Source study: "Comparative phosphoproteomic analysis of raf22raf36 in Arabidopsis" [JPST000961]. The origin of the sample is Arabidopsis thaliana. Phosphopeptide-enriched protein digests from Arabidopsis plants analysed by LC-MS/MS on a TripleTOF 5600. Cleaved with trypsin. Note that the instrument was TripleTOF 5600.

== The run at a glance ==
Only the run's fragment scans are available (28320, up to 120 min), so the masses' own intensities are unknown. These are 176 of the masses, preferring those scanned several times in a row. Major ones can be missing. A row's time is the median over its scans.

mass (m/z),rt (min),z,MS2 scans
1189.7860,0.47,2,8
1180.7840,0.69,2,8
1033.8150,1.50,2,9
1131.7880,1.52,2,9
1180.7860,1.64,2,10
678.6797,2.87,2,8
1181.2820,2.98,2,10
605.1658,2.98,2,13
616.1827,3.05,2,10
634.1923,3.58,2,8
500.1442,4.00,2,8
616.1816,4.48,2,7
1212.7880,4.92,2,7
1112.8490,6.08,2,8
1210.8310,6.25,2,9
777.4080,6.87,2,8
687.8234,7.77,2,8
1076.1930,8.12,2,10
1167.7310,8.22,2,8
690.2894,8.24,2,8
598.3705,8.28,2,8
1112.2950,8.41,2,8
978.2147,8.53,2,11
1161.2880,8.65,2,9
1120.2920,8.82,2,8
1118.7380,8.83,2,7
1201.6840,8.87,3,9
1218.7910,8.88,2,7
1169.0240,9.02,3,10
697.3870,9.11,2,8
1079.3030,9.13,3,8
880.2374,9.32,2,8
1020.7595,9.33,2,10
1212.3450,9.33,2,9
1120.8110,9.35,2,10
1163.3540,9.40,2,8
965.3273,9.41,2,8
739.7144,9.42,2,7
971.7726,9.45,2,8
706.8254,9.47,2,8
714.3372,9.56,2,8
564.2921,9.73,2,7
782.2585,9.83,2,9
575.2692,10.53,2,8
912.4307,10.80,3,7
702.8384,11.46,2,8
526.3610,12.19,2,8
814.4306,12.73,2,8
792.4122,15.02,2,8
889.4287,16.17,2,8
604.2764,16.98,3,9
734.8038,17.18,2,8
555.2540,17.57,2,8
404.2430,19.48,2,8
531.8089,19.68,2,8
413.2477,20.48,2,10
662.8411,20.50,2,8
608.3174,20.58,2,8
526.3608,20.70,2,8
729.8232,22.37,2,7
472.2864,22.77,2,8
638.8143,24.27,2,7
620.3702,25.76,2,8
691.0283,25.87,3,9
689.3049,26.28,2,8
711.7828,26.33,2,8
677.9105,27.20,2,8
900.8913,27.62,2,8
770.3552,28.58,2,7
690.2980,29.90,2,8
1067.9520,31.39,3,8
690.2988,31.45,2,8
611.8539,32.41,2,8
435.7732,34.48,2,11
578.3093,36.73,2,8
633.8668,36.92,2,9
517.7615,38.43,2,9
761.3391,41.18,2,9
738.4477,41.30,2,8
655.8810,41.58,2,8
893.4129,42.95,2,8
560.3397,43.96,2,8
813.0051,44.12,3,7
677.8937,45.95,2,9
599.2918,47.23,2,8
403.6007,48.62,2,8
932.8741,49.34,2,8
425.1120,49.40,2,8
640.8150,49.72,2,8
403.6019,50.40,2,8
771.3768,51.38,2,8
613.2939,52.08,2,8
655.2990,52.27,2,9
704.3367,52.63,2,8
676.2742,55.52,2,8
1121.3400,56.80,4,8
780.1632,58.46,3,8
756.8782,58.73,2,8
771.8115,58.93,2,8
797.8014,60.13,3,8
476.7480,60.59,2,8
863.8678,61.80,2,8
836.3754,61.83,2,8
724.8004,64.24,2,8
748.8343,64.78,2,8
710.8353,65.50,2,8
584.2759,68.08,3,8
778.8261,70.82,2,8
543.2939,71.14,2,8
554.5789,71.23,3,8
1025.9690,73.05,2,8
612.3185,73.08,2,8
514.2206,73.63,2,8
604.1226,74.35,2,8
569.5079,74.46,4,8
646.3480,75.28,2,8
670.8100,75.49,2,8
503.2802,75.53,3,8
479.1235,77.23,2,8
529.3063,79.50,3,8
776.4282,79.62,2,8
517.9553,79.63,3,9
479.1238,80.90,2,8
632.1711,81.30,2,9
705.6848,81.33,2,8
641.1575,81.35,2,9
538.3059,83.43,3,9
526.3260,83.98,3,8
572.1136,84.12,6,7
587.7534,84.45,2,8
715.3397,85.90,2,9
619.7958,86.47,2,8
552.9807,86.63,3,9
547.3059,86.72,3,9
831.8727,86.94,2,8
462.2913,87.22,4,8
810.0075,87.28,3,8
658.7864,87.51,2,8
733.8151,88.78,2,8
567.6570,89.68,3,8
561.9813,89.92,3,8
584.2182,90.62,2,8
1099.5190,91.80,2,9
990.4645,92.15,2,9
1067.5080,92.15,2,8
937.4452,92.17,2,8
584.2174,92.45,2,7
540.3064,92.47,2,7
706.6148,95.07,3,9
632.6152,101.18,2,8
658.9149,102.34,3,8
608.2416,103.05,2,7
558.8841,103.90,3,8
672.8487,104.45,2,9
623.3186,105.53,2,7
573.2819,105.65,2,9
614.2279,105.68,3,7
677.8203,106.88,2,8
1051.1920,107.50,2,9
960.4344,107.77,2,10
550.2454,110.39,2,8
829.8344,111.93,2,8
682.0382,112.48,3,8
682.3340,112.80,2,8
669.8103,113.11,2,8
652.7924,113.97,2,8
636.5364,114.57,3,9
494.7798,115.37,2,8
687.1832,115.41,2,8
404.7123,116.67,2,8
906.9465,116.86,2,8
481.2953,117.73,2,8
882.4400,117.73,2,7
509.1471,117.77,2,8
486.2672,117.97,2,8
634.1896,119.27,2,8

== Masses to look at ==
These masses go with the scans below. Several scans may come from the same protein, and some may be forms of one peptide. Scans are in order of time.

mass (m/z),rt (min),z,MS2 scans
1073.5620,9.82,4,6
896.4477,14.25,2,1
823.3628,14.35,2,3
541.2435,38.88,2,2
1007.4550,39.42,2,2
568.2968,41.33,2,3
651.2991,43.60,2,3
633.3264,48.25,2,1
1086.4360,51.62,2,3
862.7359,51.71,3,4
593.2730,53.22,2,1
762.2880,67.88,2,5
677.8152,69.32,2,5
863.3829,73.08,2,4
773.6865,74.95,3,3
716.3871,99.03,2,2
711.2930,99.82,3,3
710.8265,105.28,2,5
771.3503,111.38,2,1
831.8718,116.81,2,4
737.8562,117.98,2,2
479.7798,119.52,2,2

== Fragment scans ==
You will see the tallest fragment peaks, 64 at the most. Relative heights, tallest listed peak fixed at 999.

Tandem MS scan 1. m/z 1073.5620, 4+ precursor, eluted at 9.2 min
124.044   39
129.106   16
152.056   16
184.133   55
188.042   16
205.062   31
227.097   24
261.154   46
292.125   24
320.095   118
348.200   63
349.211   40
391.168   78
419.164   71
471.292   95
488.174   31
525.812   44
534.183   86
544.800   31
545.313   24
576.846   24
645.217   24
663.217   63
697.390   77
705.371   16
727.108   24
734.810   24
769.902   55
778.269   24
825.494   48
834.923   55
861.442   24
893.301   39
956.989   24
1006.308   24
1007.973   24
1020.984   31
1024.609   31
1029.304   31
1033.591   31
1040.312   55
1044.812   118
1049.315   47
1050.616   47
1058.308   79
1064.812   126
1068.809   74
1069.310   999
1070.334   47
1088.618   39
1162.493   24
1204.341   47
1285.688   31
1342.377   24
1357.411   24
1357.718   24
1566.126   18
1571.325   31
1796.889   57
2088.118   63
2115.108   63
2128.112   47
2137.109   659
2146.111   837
Possible identities: no confident match

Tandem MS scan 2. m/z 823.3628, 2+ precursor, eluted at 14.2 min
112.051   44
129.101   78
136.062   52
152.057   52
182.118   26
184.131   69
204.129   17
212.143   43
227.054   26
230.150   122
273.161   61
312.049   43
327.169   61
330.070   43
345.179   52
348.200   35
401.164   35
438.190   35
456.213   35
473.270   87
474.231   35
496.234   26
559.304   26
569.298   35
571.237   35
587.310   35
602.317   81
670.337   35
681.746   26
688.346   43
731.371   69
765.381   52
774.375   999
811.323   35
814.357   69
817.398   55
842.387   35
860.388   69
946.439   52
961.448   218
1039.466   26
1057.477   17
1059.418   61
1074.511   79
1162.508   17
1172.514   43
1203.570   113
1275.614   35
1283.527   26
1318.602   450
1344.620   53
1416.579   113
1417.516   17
Possible identities: {"TKDELTEEESLS[+79.9663]GK": "98%"}
Assignments: 571.24: y5+ | 1059.42: y9+ | 1172.51: y10+ | 1416.58: y12+ | 230.15: b2+ | 345.18: b3+ | 587.31: b5+ | 688.35: b6+ | 817.40: b7+ | 946.44: b8+ | 1162.51: b10+ | 1275.61: b11+ | 129.10: y1-H2O+ | 273.16: y3-H3PO4+ | 473.27: y5-H3PO4+ | 602.32: y6-H3PO4+ | 731.37: y7-H3PO4+ | 811.32: y7-H2O+ | 860.39: y8-H3PO4+ | 961.45: y9-H3PO4+ | 1074.51: y10-H3PO4+ | 1203.57: y11-H3PO4+ | 1283.53: y11-H2O+ | 1318.60: y12-H3PO4+ | 212.14: b2-H2O+ | 327.17: b3-H2O+ | 456.21: b4-H2O+ | 569.30: b5-H2O+ | 670.34: b6-H2O+ | 1057.48: b9-H2O+ | 1344.62: b12-H3PO4+ | 774.38: precursor-H3PO4++ | 814.36: precursor-H2O++

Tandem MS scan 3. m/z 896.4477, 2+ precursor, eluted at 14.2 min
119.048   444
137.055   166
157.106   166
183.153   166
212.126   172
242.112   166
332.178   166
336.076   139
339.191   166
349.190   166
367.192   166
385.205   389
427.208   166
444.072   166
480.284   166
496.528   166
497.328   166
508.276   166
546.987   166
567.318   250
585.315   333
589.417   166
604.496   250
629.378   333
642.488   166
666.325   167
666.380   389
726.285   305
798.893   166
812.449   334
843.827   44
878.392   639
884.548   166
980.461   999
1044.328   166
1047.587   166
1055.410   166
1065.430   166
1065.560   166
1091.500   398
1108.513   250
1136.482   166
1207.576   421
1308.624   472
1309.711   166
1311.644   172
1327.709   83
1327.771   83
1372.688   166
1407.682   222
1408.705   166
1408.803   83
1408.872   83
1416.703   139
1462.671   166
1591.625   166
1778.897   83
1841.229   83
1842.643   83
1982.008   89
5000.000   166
Possible identities: {"SPTVVTVQPSS[+79.9663]PRFPI": "70%", "SPTVVTVQPS[+79.9663]SPRFPI": "20%"}
Assignments for the leading candidate: 629.38: y5+ | 980.46: y8+ | 1108.51: y9+ | 1207.58: y10+ | 1308.62: y11+ | 1407.68: y12+ | 385.21: b4+ | 585.32: b6+ | 812.45: b8+ | 1416.70: b13+ | 1091.50: y9-NH3+ | 1309.71: y12-H3PO4+ | 1408.80: y13-H3PO4+ | 367.19: b4-H2O+ | 567.32: b6-H2O+ | 666.38: b7-H2O+ | 1065.56: b11-H3PO4+

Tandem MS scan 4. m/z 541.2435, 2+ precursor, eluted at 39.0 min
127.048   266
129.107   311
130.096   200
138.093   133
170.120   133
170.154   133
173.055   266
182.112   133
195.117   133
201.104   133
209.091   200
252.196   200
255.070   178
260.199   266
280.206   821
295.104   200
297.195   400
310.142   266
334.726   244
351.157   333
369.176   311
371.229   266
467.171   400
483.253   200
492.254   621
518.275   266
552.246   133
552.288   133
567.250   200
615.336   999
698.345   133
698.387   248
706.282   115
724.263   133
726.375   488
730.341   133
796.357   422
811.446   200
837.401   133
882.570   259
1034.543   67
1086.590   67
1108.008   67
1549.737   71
Possible identities: {"GDLT[+79.9663]PEELK": "99%"}
Assignments: 260.20: y2+ | 518.28: y4+ | 615.34: y5+ | 796.36: y6+ | 173.06: b2+ | 371.23: y3-H2O+ | 811.45: y7-H3PO4+ | 369.18: b4-H3PO4+ | 837.40: b8-H3PO4+ | 492.25: precursor-H3PO4++

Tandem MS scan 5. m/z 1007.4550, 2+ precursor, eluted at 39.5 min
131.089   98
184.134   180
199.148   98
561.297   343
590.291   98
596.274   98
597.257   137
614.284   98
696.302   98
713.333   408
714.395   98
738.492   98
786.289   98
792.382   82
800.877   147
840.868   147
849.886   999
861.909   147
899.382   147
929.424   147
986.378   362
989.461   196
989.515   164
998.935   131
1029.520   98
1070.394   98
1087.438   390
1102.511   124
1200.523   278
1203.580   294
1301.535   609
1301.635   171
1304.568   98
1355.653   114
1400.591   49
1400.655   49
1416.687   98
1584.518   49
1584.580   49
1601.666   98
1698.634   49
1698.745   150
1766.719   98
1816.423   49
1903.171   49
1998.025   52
Possible identities: {"TDVPSNVTLTSNGS[+79.9663]PSETK": "90%"}
Assignments: 561.30: y5+ | 986.38: y9+ | 1087.44: y10+ | 1200.52: y11+ | 1400.66: y13+ | 1698.75: y16+ | 849.89: y16++ | 614.28: b6+ | 713.33: b7+ | 1766.72: b17+ | 989.46: y10-H3PO4+ | 1070.39: y10-NH3+ | 1203.58: y12-H3PO4+ | 1416.69: y14-H3PO4+ | 840.87: y16-H2O++ | 596.27: b6-H2O+ | 597.26: b6-NH3+ | 1355.65: b14-H3PO4+ | 998.94: precursor-NH3++

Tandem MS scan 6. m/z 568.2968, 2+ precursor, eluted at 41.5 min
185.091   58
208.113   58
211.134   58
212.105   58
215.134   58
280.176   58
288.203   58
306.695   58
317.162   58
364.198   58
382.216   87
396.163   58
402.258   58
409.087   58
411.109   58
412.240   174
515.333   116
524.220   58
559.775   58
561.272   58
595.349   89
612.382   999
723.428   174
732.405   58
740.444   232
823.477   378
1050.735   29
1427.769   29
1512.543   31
Possible identities: {"ITT[+79.9663]QPINIR": "98%"}
Assignments: 288.20: y2+ | 515.33: y4+ | 612.38: y5+ | 306.70: y5++ | 740.44: y6+ | 524.22: b4+ | 595.35: y5-NH3+ | 723.43: y6-NH3+ | 823.48: y7-H3PO4+ | 412.24: y7-H3PO4++ | 559.78: precursor-NH3++

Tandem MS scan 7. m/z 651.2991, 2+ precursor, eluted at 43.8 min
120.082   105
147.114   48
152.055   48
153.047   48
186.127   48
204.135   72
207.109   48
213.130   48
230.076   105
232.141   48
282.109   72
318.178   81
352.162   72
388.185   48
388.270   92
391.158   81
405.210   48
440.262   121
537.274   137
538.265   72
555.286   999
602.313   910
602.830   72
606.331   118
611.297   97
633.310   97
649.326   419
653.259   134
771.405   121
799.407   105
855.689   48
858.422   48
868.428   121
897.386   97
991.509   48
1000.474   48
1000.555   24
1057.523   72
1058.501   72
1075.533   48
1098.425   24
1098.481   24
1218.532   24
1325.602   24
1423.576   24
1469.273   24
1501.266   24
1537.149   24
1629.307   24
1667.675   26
Possible identities: {"RTLS[+79.9663]DPFSNGK": "50%", "RT[+79.9663]LSDPFSNGK": "45%"}
Assignments for the leading candidate: 147.11: y1+ | 204.14: y2+ | 318.18: y3+ | 405.21: y4+ | 649.33: y6+ | 653.26: b5+ | 897.39: b7+ | 1098.48: b9+ | 388.19: y4-NH3+ | 440.26: b4-H3PO4+ | 555.29: b5-H3PO4+ | 799.41: b7-H3PO4+ | 1000.47: b9-H3PO4+ | 1057.52: b10-H3PO4+ | 602.31: precursor-H3PO4++ | 120.08: imm F

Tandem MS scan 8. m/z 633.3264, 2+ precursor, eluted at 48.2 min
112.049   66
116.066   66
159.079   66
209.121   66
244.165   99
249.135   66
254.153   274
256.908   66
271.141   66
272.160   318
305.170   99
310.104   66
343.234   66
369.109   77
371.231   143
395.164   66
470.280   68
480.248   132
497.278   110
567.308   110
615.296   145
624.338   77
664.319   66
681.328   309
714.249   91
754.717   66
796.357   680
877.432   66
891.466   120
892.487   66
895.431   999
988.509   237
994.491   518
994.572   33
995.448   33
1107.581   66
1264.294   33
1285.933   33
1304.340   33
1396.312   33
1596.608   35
Possible identities: {"GTIVVDNSSAFR": "99%"}
Assignments: 480.25: y4+ | 681.33: y6+ | 796.36: y7+ | 895.43: y8+ | 994.49: y9+ | 1107.58: y10+ | 159.08: b2+ | 272.16: b3+ | 371.23: b4+ | 877.43: y8-H2O+ | 254.15: b3-H2O+ | 567.31: b6-H2O+ | 244.17: a3+ | 343.23: a4+

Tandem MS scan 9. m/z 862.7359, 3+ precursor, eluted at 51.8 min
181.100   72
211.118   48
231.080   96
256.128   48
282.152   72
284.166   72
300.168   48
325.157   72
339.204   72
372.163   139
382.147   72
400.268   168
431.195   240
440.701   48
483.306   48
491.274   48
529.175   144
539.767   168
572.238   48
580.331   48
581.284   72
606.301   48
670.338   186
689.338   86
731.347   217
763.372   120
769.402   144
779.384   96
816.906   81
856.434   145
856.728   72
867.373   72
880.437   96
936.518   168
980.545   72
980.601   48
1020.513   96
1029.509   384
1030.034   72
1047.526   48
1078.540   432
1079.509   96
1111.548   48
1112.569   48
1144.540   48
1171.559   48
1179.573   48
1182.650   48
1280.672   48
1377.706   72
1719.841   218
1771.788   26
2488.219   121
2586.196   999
Possible identities: {"S[+79.9663]LTM[+15.9949]PAAVSPGTPTTPTTPTT[+79.9663]PRK": "65%", "SLT[+79.9663]M[+15.9949]PAAVSPGTPTTPTTPTT[+79.9663]PRK": "35%"}
Assignments for the leading candidate: 400.27: y3+ | 581.28: y4+ | 779.38: y6+ | 880.44: y7+ | 1078.54: y9+ | 539.77: y9++ | 1179.57: y10+ | 689.34: y12++ | 816.91: y15++ | 1719.84: y16+ | 529.18: b4+ | 867.37: b8+ | 483.31: y4-H3PO4+ | 1182.65: y11-H3PO4+ | 1020.51: y20-H2O++ | 284.17: b3-H3PO4+ | 431.20: b4-H3PO4+ | 769.40: b8-H3PO4+ | 856.43: b9-H3PO4+ | 1111.55: b12-H3PO4+ | 1171.56: b23-H3PO4++ | 856.73: precursor-H2O+++ | 2586.20: precursor+ | 256.13: internal-PGT | 339.20: internal-PAAV

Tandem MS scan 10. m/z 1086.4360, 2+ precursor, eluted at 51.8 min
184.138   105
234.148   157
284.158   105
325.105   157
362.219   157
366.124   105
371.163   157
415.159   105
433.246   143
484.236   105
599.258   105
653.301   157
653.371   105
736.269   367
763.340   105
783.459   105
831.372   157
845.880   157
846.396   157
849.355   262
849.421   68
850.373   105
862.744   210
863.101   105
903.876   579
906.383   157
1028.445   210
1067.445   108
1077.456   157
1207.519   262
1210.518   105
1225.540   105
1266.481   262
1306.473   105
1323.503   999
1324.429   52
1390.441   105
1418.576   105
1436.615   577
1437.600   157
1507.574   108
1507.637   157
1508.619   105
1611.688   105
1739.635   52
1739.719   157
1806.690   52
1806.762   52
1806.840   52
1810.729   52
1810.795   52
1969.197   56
Possible identities: {"SYDPSDAIGTSSEEGY[+79.9663]AGASK": "85%", "anything else": "15%"}
Assignments: 234.15: y2+ | 433.25: y5+ | 1266.48: y12+ | 1323.50: y13+ | 1436.62: y14+ | 1507.64: y15+ | 1806.76: y18+ | 903.88: y18++ | 366.12: b3+ | 736.27: b7+ | 849.36: b8+ | 906.38: b9+ | 1739.64: b16+ | 1306.47: y13-NH3+ | 1418.58: y14-H2O+

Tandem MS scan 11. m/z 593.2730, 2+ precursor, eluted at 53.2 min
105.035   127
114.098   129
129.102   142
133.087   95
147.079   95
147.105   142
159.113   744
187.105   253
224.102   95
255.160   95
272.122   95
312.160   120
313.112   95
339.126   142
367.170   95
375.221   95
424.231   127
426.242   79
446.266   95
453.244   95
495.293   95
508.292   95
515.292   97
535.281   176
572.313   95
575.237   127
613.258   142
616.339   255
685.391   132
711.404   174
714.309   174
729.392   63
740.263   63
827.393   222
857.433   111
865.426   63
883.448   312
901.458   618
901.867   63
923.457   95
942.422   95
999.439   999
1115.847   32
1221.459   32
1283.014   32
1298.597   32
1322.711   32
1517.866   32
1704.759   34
Possible identities: {"SVGDLTS[+79.9663]ADLK": "98%"}
Assignments: 375.22: y3+ | 446.27: y4+ | 613.26: y5+ | 714.31: y6+ | 827.39: y7+ | 942.42: y8+ | 999.44: y9+ | 187.11: b2+ | 129.10: y1-H2O+ | 515.29: y5-H3PO4+ | 616.34: y6-H3PO4+ | 901.46: y9-H3PO4+ | 159.11: a2+ | 272.12: internal-VGD

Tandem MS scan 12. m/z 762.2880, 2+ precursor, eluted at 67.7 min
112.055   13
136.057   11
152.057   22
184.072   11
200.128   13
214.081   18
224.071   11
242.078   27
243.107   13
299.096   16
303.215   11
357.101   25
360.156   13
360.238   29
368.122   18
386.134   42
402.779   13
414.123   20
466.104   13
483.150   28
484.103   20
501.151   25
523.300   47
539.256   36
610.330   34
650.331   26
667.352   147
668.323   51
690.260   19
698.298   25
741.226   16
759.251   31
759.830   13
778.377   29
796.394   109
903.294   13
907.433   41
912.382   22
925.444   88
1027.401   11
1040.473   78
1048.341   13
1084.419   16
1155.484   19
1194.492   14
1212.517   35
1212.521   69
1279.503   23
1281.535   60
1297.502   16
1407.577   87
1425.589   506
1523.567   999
Possible identities: {"SGS[+79.9663]GDDEEGSYGRK": "95%"}
Assignments: 303.22: y2+ | 360.24: y3+ | 523.30: y4+ | 610.33: y5+ | 667.35: y6+ | 796.39: y7+ | 925.44: y8+ | 1040.47: y9+ | 1155.48: y10+ | 1212.52: y11+ | 690.26: y12++ | 484.10: b5+ | 650.33: y6-NH3+ | 778.38: y7-H2O+ | 907.43: y8-H2O+ | 1194.49: y11-H2O+ | 1281.54: y12-H3PO4+ | 214.08: b3-H3PO4+ | 386.13: b5-H3PO4+ | 466.10: b5-H2O+ | 501.15: b6-H3PO4+ | 759.25: b8-H3PO4+ | 903.29: b10-H3PO4+ | 1279.50: b13-H3PO4+ | 1523.57: precursor+

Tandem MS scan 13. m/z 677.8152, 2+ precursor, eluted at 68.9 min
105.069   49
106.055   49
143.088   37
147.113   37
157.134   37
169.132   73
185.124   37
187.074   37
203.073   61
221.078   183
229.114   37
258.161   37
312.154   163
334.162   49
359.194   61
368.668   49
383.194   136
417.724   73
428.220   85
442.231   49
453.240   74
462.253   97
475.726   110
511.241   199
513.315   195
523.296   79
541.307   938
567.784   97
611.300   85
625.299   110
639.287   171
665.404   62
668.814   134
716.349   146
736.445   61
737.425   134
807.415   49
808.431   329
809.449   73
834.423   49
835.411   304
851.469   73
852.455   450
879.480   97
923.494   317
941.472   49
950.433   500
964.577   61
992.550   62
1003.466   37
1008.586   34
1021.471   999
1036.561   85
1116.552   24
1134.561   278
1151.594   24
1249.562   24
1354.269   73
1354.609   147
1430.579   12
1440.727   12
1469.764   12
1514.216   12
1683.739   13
Possible identities: {"RTTS[+79.9663]LPVDAIDS": "55%", "RTT[+79.9663]SLPVDAIDS": "35%", "RT[+79.9663]TSLPVDAIDS": "5%"}
Assignments for the leading candidate: 221.08: y2+ | 334.16: y3+ | 716.35: y7+ | 258.16: b2+ | 639.29: b5+ | 368.67: b6++ | 835.41: b7+ | 950.43: b8+ | 475.73: b8++ | 1021.47: b9+ | 511.24: b9++ | 1134.56: b10+ | 567.78: b10++ | 1249.56: b11+ | 625.30: b11++ | 428.22: b4-H3PO4+ | 541.31: b5-H3PO4+ | 737.43: b7-H3PO4+ | 852.46: b8-H3PO4+ | 923.49: b9-H3PO4+ | 1003.47: b9-H2O+ | 462.25: b9-H3PO4++ | 1036.56: b10-H3PO4+ | 1116.55: b10-H2O+ | 1151.59: b11-H3PO4+ | 807.42: a7+ | 668.81: precursor-H2O++ | 187.07: internal-DA | 383.19: internal-PVDA

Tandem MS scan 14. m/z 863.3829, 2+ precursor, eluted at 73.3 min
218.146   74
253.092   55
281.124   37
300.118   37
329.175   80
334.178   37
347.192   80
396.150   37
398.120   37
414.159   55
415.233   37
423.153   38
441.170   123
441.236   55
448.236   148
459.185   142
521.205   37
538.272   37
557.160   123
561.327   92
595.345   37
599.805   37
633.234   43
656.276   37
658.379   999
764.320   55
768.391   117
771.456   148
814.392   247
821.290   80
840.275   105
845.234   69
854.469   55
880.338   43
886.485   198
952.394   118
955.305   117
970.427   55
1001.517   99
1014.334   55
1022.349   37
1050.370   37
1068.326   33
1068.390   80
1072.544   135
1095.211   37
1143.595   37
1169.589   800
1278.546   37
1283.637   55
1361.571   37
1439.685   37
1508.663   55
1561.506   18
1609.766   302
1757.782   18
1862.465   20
Possible identities: {"STS[+79.9663]SNPADDIPLTEAK": "25%", "STSS[+79.9663]NPADDIPLTEAK": "25%", "S[+79.9663]TSSNPADDIPLTEAK": "20%", "ST[+79.9663]SSNPADDIPLTEAK": "20%"}
Assignments for the leading candidate: 218.15: y2+ | 347.19: y3+ | 448.24: y4+ | 561.33: y5+ | 658.38: y6+ | 771.46: y7+ | 886.49: y8+ | 1001.52: y9+ | 1072.54: y10+ | 1169.59: y11+ | 1283.64: y12+ | 557.16: b5+ | 840.28: b8+ | 955.31: b9+ | 1068.39: b10+ | 1278.55: b12+ | 1439.69: y14-H3PO4+ | 459.19: b5-H3PO4+ | 970.43: b10-H3PO4+ | 1050.37: b10-H2O+ | 1361.57: b13-H2O+ | 814.39: precursor-H3PO4++ | 441.24: internal-PLTE

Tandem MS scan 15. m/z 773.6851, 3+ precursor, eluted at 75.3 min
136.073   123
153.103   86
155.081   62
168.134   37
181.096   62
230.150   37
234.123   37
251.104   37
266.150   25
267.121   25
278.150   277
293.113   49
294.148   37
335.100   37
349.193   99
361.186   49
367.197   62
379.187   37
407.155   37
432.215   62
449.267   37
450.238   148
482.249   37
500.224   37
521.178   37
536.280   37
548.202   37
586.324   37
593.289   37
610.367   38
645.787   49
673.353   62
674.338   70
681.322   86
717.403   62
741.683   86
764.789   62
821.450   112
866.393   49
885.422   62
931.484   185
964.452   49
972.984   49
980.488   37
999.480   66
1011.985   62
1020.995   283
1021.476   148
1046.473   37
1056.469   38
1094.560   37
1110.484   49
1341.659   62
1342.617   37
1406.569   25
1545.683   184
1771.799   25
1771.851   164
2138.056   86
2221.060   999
Possible identities: {"T[+79.9663]PPATPGIVDYQNPDHELM[+15.9949]K": "98%"}
Assignments: 294.15: y2+ | 536.28: y4+ | 885.42: y7+ | 999.48: y8+ | 500.22: y8++ | 645.79: y10++ | 1771.85: y15+ | 1021.00: y18++ | 2138.06: y19+ | 548.20: b5+ | 230.15: y2-CH4SO+ | 1110.48: y9-NH3+ | 1011.99: y18-H2O++ | 181.10: b2-H3PO4+ | 278.15: b3-H3PO4+ | 349.19: b4-H3PO4+ | 450.24: b5-H3PO4+ | 717.40: b8-H3PO4+ | 931.48: b10-H3PO4+ | 1094.56: b11-H3PO4+ | 964.45: b18-H3PO4++ | 266.15: internal-PPA | 367.20: internal-PPAT | 136.07: imm Y

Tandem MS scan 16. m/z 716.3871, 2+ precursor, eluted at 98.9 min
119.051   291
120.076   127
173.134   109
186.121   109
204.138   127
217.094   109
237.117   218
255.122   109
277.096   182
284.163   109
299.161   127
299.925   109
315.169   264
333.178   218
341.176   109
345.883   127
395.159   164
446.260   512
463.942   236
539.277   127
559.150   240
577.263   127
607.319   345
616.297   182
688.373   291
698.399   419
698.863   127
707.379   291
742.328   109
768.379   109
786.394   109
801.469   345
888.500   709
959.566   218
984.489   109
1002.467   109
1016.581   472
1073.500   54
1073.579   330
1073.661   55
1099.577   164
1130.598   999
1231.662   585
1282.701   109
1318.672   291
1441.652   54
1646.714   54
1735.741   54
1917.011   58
Possible identities: {"ISTGGGASLELLEGK": "99%"}
Assignments: 204.14: y2+ | 333.18: y3+ | 446.26: y4+ | 801.47: y7+ | 888.50: y8+ | 1016.58: y10+ | 1073.58: y11+ | 1130.60: y12+ | 1231.66: y13+ | 1318.67: y14+ | 315.17: y3-H2O+ | 607.32: y13-H2O++ | 284.16: b3-H2O+ | 341.18: b4-H2O+ | 707.38: precursor-H2O++

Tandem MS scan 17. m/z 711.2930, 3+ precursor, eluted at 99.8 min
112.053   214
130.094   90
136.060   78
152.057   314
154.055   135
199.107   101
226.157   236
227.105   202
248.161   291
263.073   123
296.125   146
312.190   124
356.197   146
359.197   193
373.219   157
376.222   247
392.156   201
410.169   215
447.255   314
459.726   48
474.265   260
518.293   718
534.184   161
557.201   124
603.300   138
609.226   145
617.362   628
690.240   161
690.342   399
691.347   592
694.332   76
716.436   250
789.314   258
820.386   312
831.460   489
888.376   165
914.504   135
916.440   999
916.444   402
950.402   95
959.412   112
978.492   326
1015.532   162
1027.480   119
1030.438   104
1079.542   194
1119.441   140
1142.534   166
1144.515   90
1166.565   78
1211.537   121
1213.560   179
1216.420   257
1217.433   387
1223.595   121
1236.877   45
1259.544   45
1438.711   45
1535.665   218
Possible identities: {"SM[+15.9949]DM[+15.9949]TPKS[+79.9663]PEPESETPTR": "45%", "S[+79.9663]M[+15.9949]DM[+15.9949]TPKSPEPESETPTR": "25%", "SM[+15.9949]DM[+15.9949]T[+79.9663]PKSPEPESETPTR": "20%"}
Assignments for the leading candidate: 373.22: y3+ | 474.27: y4+ | 603.30: y5+ | 690.34: y6+ | 916.44: y8+ | 1142.53: y10+ | 1216.42: b10+ | 356.20: y3-NH3+ | 1027.48: y9-H2O+ | 1211.54: y11-H3PO4+ | 534.18: b5-CH4SO+

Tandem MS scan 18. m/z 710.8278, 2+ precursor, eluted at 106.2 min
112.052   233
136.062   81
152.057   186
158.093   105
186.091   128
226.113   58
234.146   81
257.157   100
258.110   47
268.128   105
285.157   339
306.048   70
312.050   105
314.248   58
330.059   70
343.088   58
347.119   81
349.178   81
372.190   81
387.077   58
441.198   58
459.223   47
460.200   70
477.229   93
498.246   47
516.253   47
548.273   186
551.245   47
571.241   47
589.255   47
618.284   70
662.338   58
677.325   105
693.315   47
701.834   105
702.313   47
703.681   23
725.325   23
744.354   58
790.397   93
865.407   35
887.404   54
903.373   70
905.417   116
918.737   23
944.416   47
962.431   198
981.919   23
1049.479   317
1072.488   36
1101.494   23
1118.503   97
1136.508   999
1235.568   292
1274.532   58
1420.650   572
Possible identities: {"NAVSSGDLEAQDSK": "99%"}
Assignments: 234.15: y2+ | 349.18: y3+ | 477.23: y4+ | 548.27: y5+ | 790.40: y7+ | 905.42: y8+ | 962.43: y9+ | 1049.48: y10+ | 1136.51: y11+ | 1235.57: y12+ | 618.28: y12++ | 186.09: b2+ | 285.16: b3+ | 372.19: b4+ | 459.22: b5+ | 744.35: b8+ | 944.42: b10+ | 1072.49: b11+ | 1274.53: b13+ | 460.20: y4-NH3+ | 887.40: y8-H2O+ | 1118.50: y11-H2O+ | 268.13: b3-NH3+ | 158.09: a2+ | 257.16: a3+ | 701.83: precursor-H2O++ | 702.31: precursor-NH3++ | 1420.65: precursor+ | 347.12: internal-SSGD

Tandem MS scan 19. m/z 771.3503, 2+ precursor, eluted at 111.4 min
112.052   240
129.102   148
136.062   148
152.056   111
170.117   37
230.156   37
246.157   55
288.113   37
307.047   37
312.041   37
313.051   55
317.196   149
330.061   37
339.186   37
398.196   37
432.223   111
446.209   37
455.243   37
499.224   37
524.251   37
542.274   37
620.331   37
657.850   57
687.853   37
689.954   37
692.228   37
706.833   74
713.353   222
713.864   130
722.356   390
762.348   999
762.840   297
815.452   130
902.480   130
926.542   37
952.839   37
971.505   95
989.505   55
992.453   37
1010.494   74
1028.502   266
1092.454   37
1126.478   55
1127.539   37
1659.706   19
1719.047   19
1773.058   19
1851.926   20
Possible identities: {"EGTKGS[+79.9663]SGNLVDAAR": "70%", "EGT[+79.9663]KGSSGNLVDAAR": "25%"}
Assignments for the leading candidate: 246.16: y2+ | 317.20: y3+ | 432.22: y4+ | 815.45: y8+ | 902.48: y9+ | 1126.48: y11+ | 706.83: y14++ | 971.51: y10-H3PO4+ | 1028.50: y11-H3PO4+ | 657.85: y14-H3PO4++ | 1127.54: b12-H3PO4+ | 722.36: precursor-H3PO4++ | 762.35: precursor-H2O++ | 762.84: precursor-NH3++

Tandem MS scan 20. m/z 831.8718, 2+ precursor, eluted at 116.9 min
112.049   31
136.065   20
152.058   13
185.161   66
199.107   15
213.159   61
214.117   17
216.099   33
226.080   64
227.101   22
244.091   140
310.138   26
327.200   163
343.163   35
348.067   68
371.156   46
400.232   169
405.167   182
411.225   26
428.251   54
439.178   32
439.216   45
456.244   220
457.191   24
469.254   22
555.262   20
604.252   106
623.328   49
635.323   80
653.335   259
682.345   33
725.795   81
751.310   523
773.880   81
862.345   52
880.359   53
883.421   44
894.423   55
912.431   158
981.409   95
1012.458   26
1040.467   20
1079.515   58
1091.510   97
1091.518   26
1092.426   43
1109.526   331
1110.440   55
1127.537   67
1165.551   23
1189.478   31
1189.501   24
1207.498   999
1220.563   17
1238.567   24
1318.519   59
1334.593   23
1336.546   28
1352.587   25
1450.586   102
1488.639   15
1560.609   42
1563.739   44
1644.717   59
Possible identities: {"LVNEPETEPSS[+79.9663]PQR": "95%", "LVNEPETEPS[+79.9663]SPQR": "5%"}
Assignments for the leading candidate: 400.23: y3+ | 751.31: y6+ | 880.36: y7+ | 981.41: y8+ | 1110.44: y9+ | 1207.50: y10+ | 604.25: y10++ | 1336.55: y11+ | 1450.59: y12+ | 725.80: y12++ | 213.16: b2+ | 327.20: b3+ | 456.24: b4+ | 682.35: b6+ | 912.43: b8+ | 1488.64: b13+ | 469.25: y4-H3PO4+ | 653.34: y6-H3PO4+ | 862.35: y7-H2O+ | 883.42: y8-H3PO4+ | 1012.46: y9-H3PO4+ | 1092.43: y9-H2O+ | 1109.53: y10-H3PO4+ | 1189.48: y10-H2O+ | 555.26: y10-H3PO4++ | 1238.57: y11-H3PO4+ | 1318.52: y11-H2O+ | 1352.59: y12-H3PO4+ | 439.22: b4-NH3+ | 894.42: b8-H2O+ | 1165.55: b11-H3PO4+ | 185.16: a2+ | 428.25: a4+ | 199.11: internal-EP-CO | 214.12: internal-VN | 216.10: internal-NE-CO | 226.08: internal-NE-H2O | 227.10: internal-EP | 244.09: internal-NE | 343.16: internal-VNE | 457.19: internal-EPET

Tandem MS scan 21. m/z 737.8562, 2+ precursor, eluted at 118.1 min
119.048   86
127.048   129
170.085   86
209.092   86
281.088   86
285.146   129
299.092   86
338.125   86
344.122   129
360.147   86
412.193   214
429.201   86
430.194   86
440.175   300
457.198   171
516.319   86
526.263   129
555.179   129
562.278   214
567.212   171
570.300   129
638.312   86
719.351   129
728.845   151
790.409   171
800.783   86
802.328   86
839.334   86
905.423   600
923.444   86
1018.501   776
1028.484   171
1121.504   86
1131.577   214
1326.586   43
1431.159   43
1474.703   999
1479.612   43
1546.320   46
Possible identities: {"GDGNILDDLNEATK": "90%"}
Assignments: 562.28: y5+ | 790.41: y7+ | 905.42: y8+ | 1018.50: y9+ | 1131.58: y10+ | 344.12: b4+ | 457.20: b5+ | 440.18: b5-NH3+ | 728.85: precursor-H2O++ | 1474.70: precursor+

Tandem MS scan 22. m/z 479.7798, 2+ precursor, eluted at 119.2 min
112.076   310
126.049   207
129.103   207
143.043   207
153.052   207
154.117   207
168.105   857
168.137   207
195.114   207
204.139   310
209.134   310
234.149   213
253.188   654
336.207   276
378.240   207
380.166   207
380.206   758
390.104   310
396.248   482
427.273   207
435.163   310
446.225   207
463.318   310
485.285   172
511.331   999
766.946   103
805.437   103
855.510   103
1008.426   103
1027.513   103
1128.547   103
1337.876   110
Possible identities: no reliable match

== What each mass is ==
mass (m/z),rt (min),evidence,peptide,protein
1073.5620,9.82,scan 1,unassigned,-
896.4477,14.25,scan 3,SPTVVTVQPSS[+79.9663]PRFPI (site uncertain),hypothetical protein (A0A7G2DQ29)
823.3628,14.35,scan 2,TKDELTEEESLS[+79.9663]GK,PIP2-6
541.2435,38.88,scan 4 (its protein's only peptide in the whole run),GDLT[+79.9663]PEELK,HOP1 (or a close relative) (rests on one peptide)
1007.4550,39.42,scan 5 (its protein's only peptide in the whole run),TDVPSNVTLTSNGS[+79.9663]PSETK,Serine aminopeptidase S33 domain-containing protein (A0A5S9XFC1) (rests on one peptide)
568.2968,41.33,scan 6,ITT[+79.9663]QPINIR,DRM1
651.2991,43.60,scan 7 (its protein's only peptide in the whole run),RTLS[+79.9663]DPFSNGK (site uncertain),MES14 (rests on one peptide)
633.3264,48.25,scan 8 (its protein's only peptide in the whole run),GTIVVDNSSAFR,aspartate-semialdehyde dehydrogenase (Q9LQU9) (rests on one peptide)
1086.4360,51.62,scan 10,SYDPSDAIGTSSEEGY[+79.9663]AGASK,CLASP
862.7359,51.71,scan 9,S[+79.9663]LTM[+15.9949]PAAVSPGTPTTPTTPTT[+79.9663]PRK (site uncertain),DRM1
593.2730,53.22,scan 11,SVGDLTS[+79.9663]ADLK,PGK1
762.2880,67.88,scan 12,SGS[+79.9663]GDDEEGSYGRK,At5g39570
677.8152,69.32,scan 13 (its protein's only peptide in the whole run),RTTS[+79.9663]LPVDAIDS (site uncertain),WNK1 (rests on one peptide)
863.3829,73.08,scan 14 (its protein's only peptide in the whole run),STS[+79.9663]SNPADDIPLTEAK (site uncertain),VLN2 (rests on one peptide)
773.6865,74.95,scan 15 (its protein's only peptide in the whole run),T[+79.9663]PPATPGIVDYQNPDHELM[+15.9949]K,TPR3 (rests on one peptide)
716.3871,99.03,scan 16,ISTGGGASLELLEGK,PGK1 (or a close relative)
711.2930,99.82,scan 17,SM[+15.9949]DM[+15.9949]TPKS[+79.9663]PEPESETPTR (site uncertain),ZHD9
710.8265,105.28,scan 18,NAVSSGDLEAQDSK,TIC110
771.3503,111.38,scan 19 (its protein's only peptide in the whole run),EGTKGS[+79.9663]SGNLVDAAR (site uncertain),LIP1 (rests on one peptide)
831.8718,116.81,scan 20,LVNEPETEPSS[+79.9663]PQR (site uncertain),BRM
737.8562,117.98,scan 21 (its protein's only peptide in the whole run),GDGNILDDLNEATK,COR15A (rests on one peptide)
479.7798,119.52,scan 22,unassigned,-

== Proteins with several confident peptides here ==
- Scans 6 and 9: 2 peptides of Dormancy-associated protein 1 (DRM1, B9DGG8). These scans cover residues 27-35 and 50-73 of its 132 residues.
- Scans 11 and 16: 2 peptides of Phosphoglycerate kinase 1, chloroplastic (PGK1, Q9LD57). These scans cover residues 81-91 and 451-465 of its 481 residues. 1 of the peptides could also come from a close relative.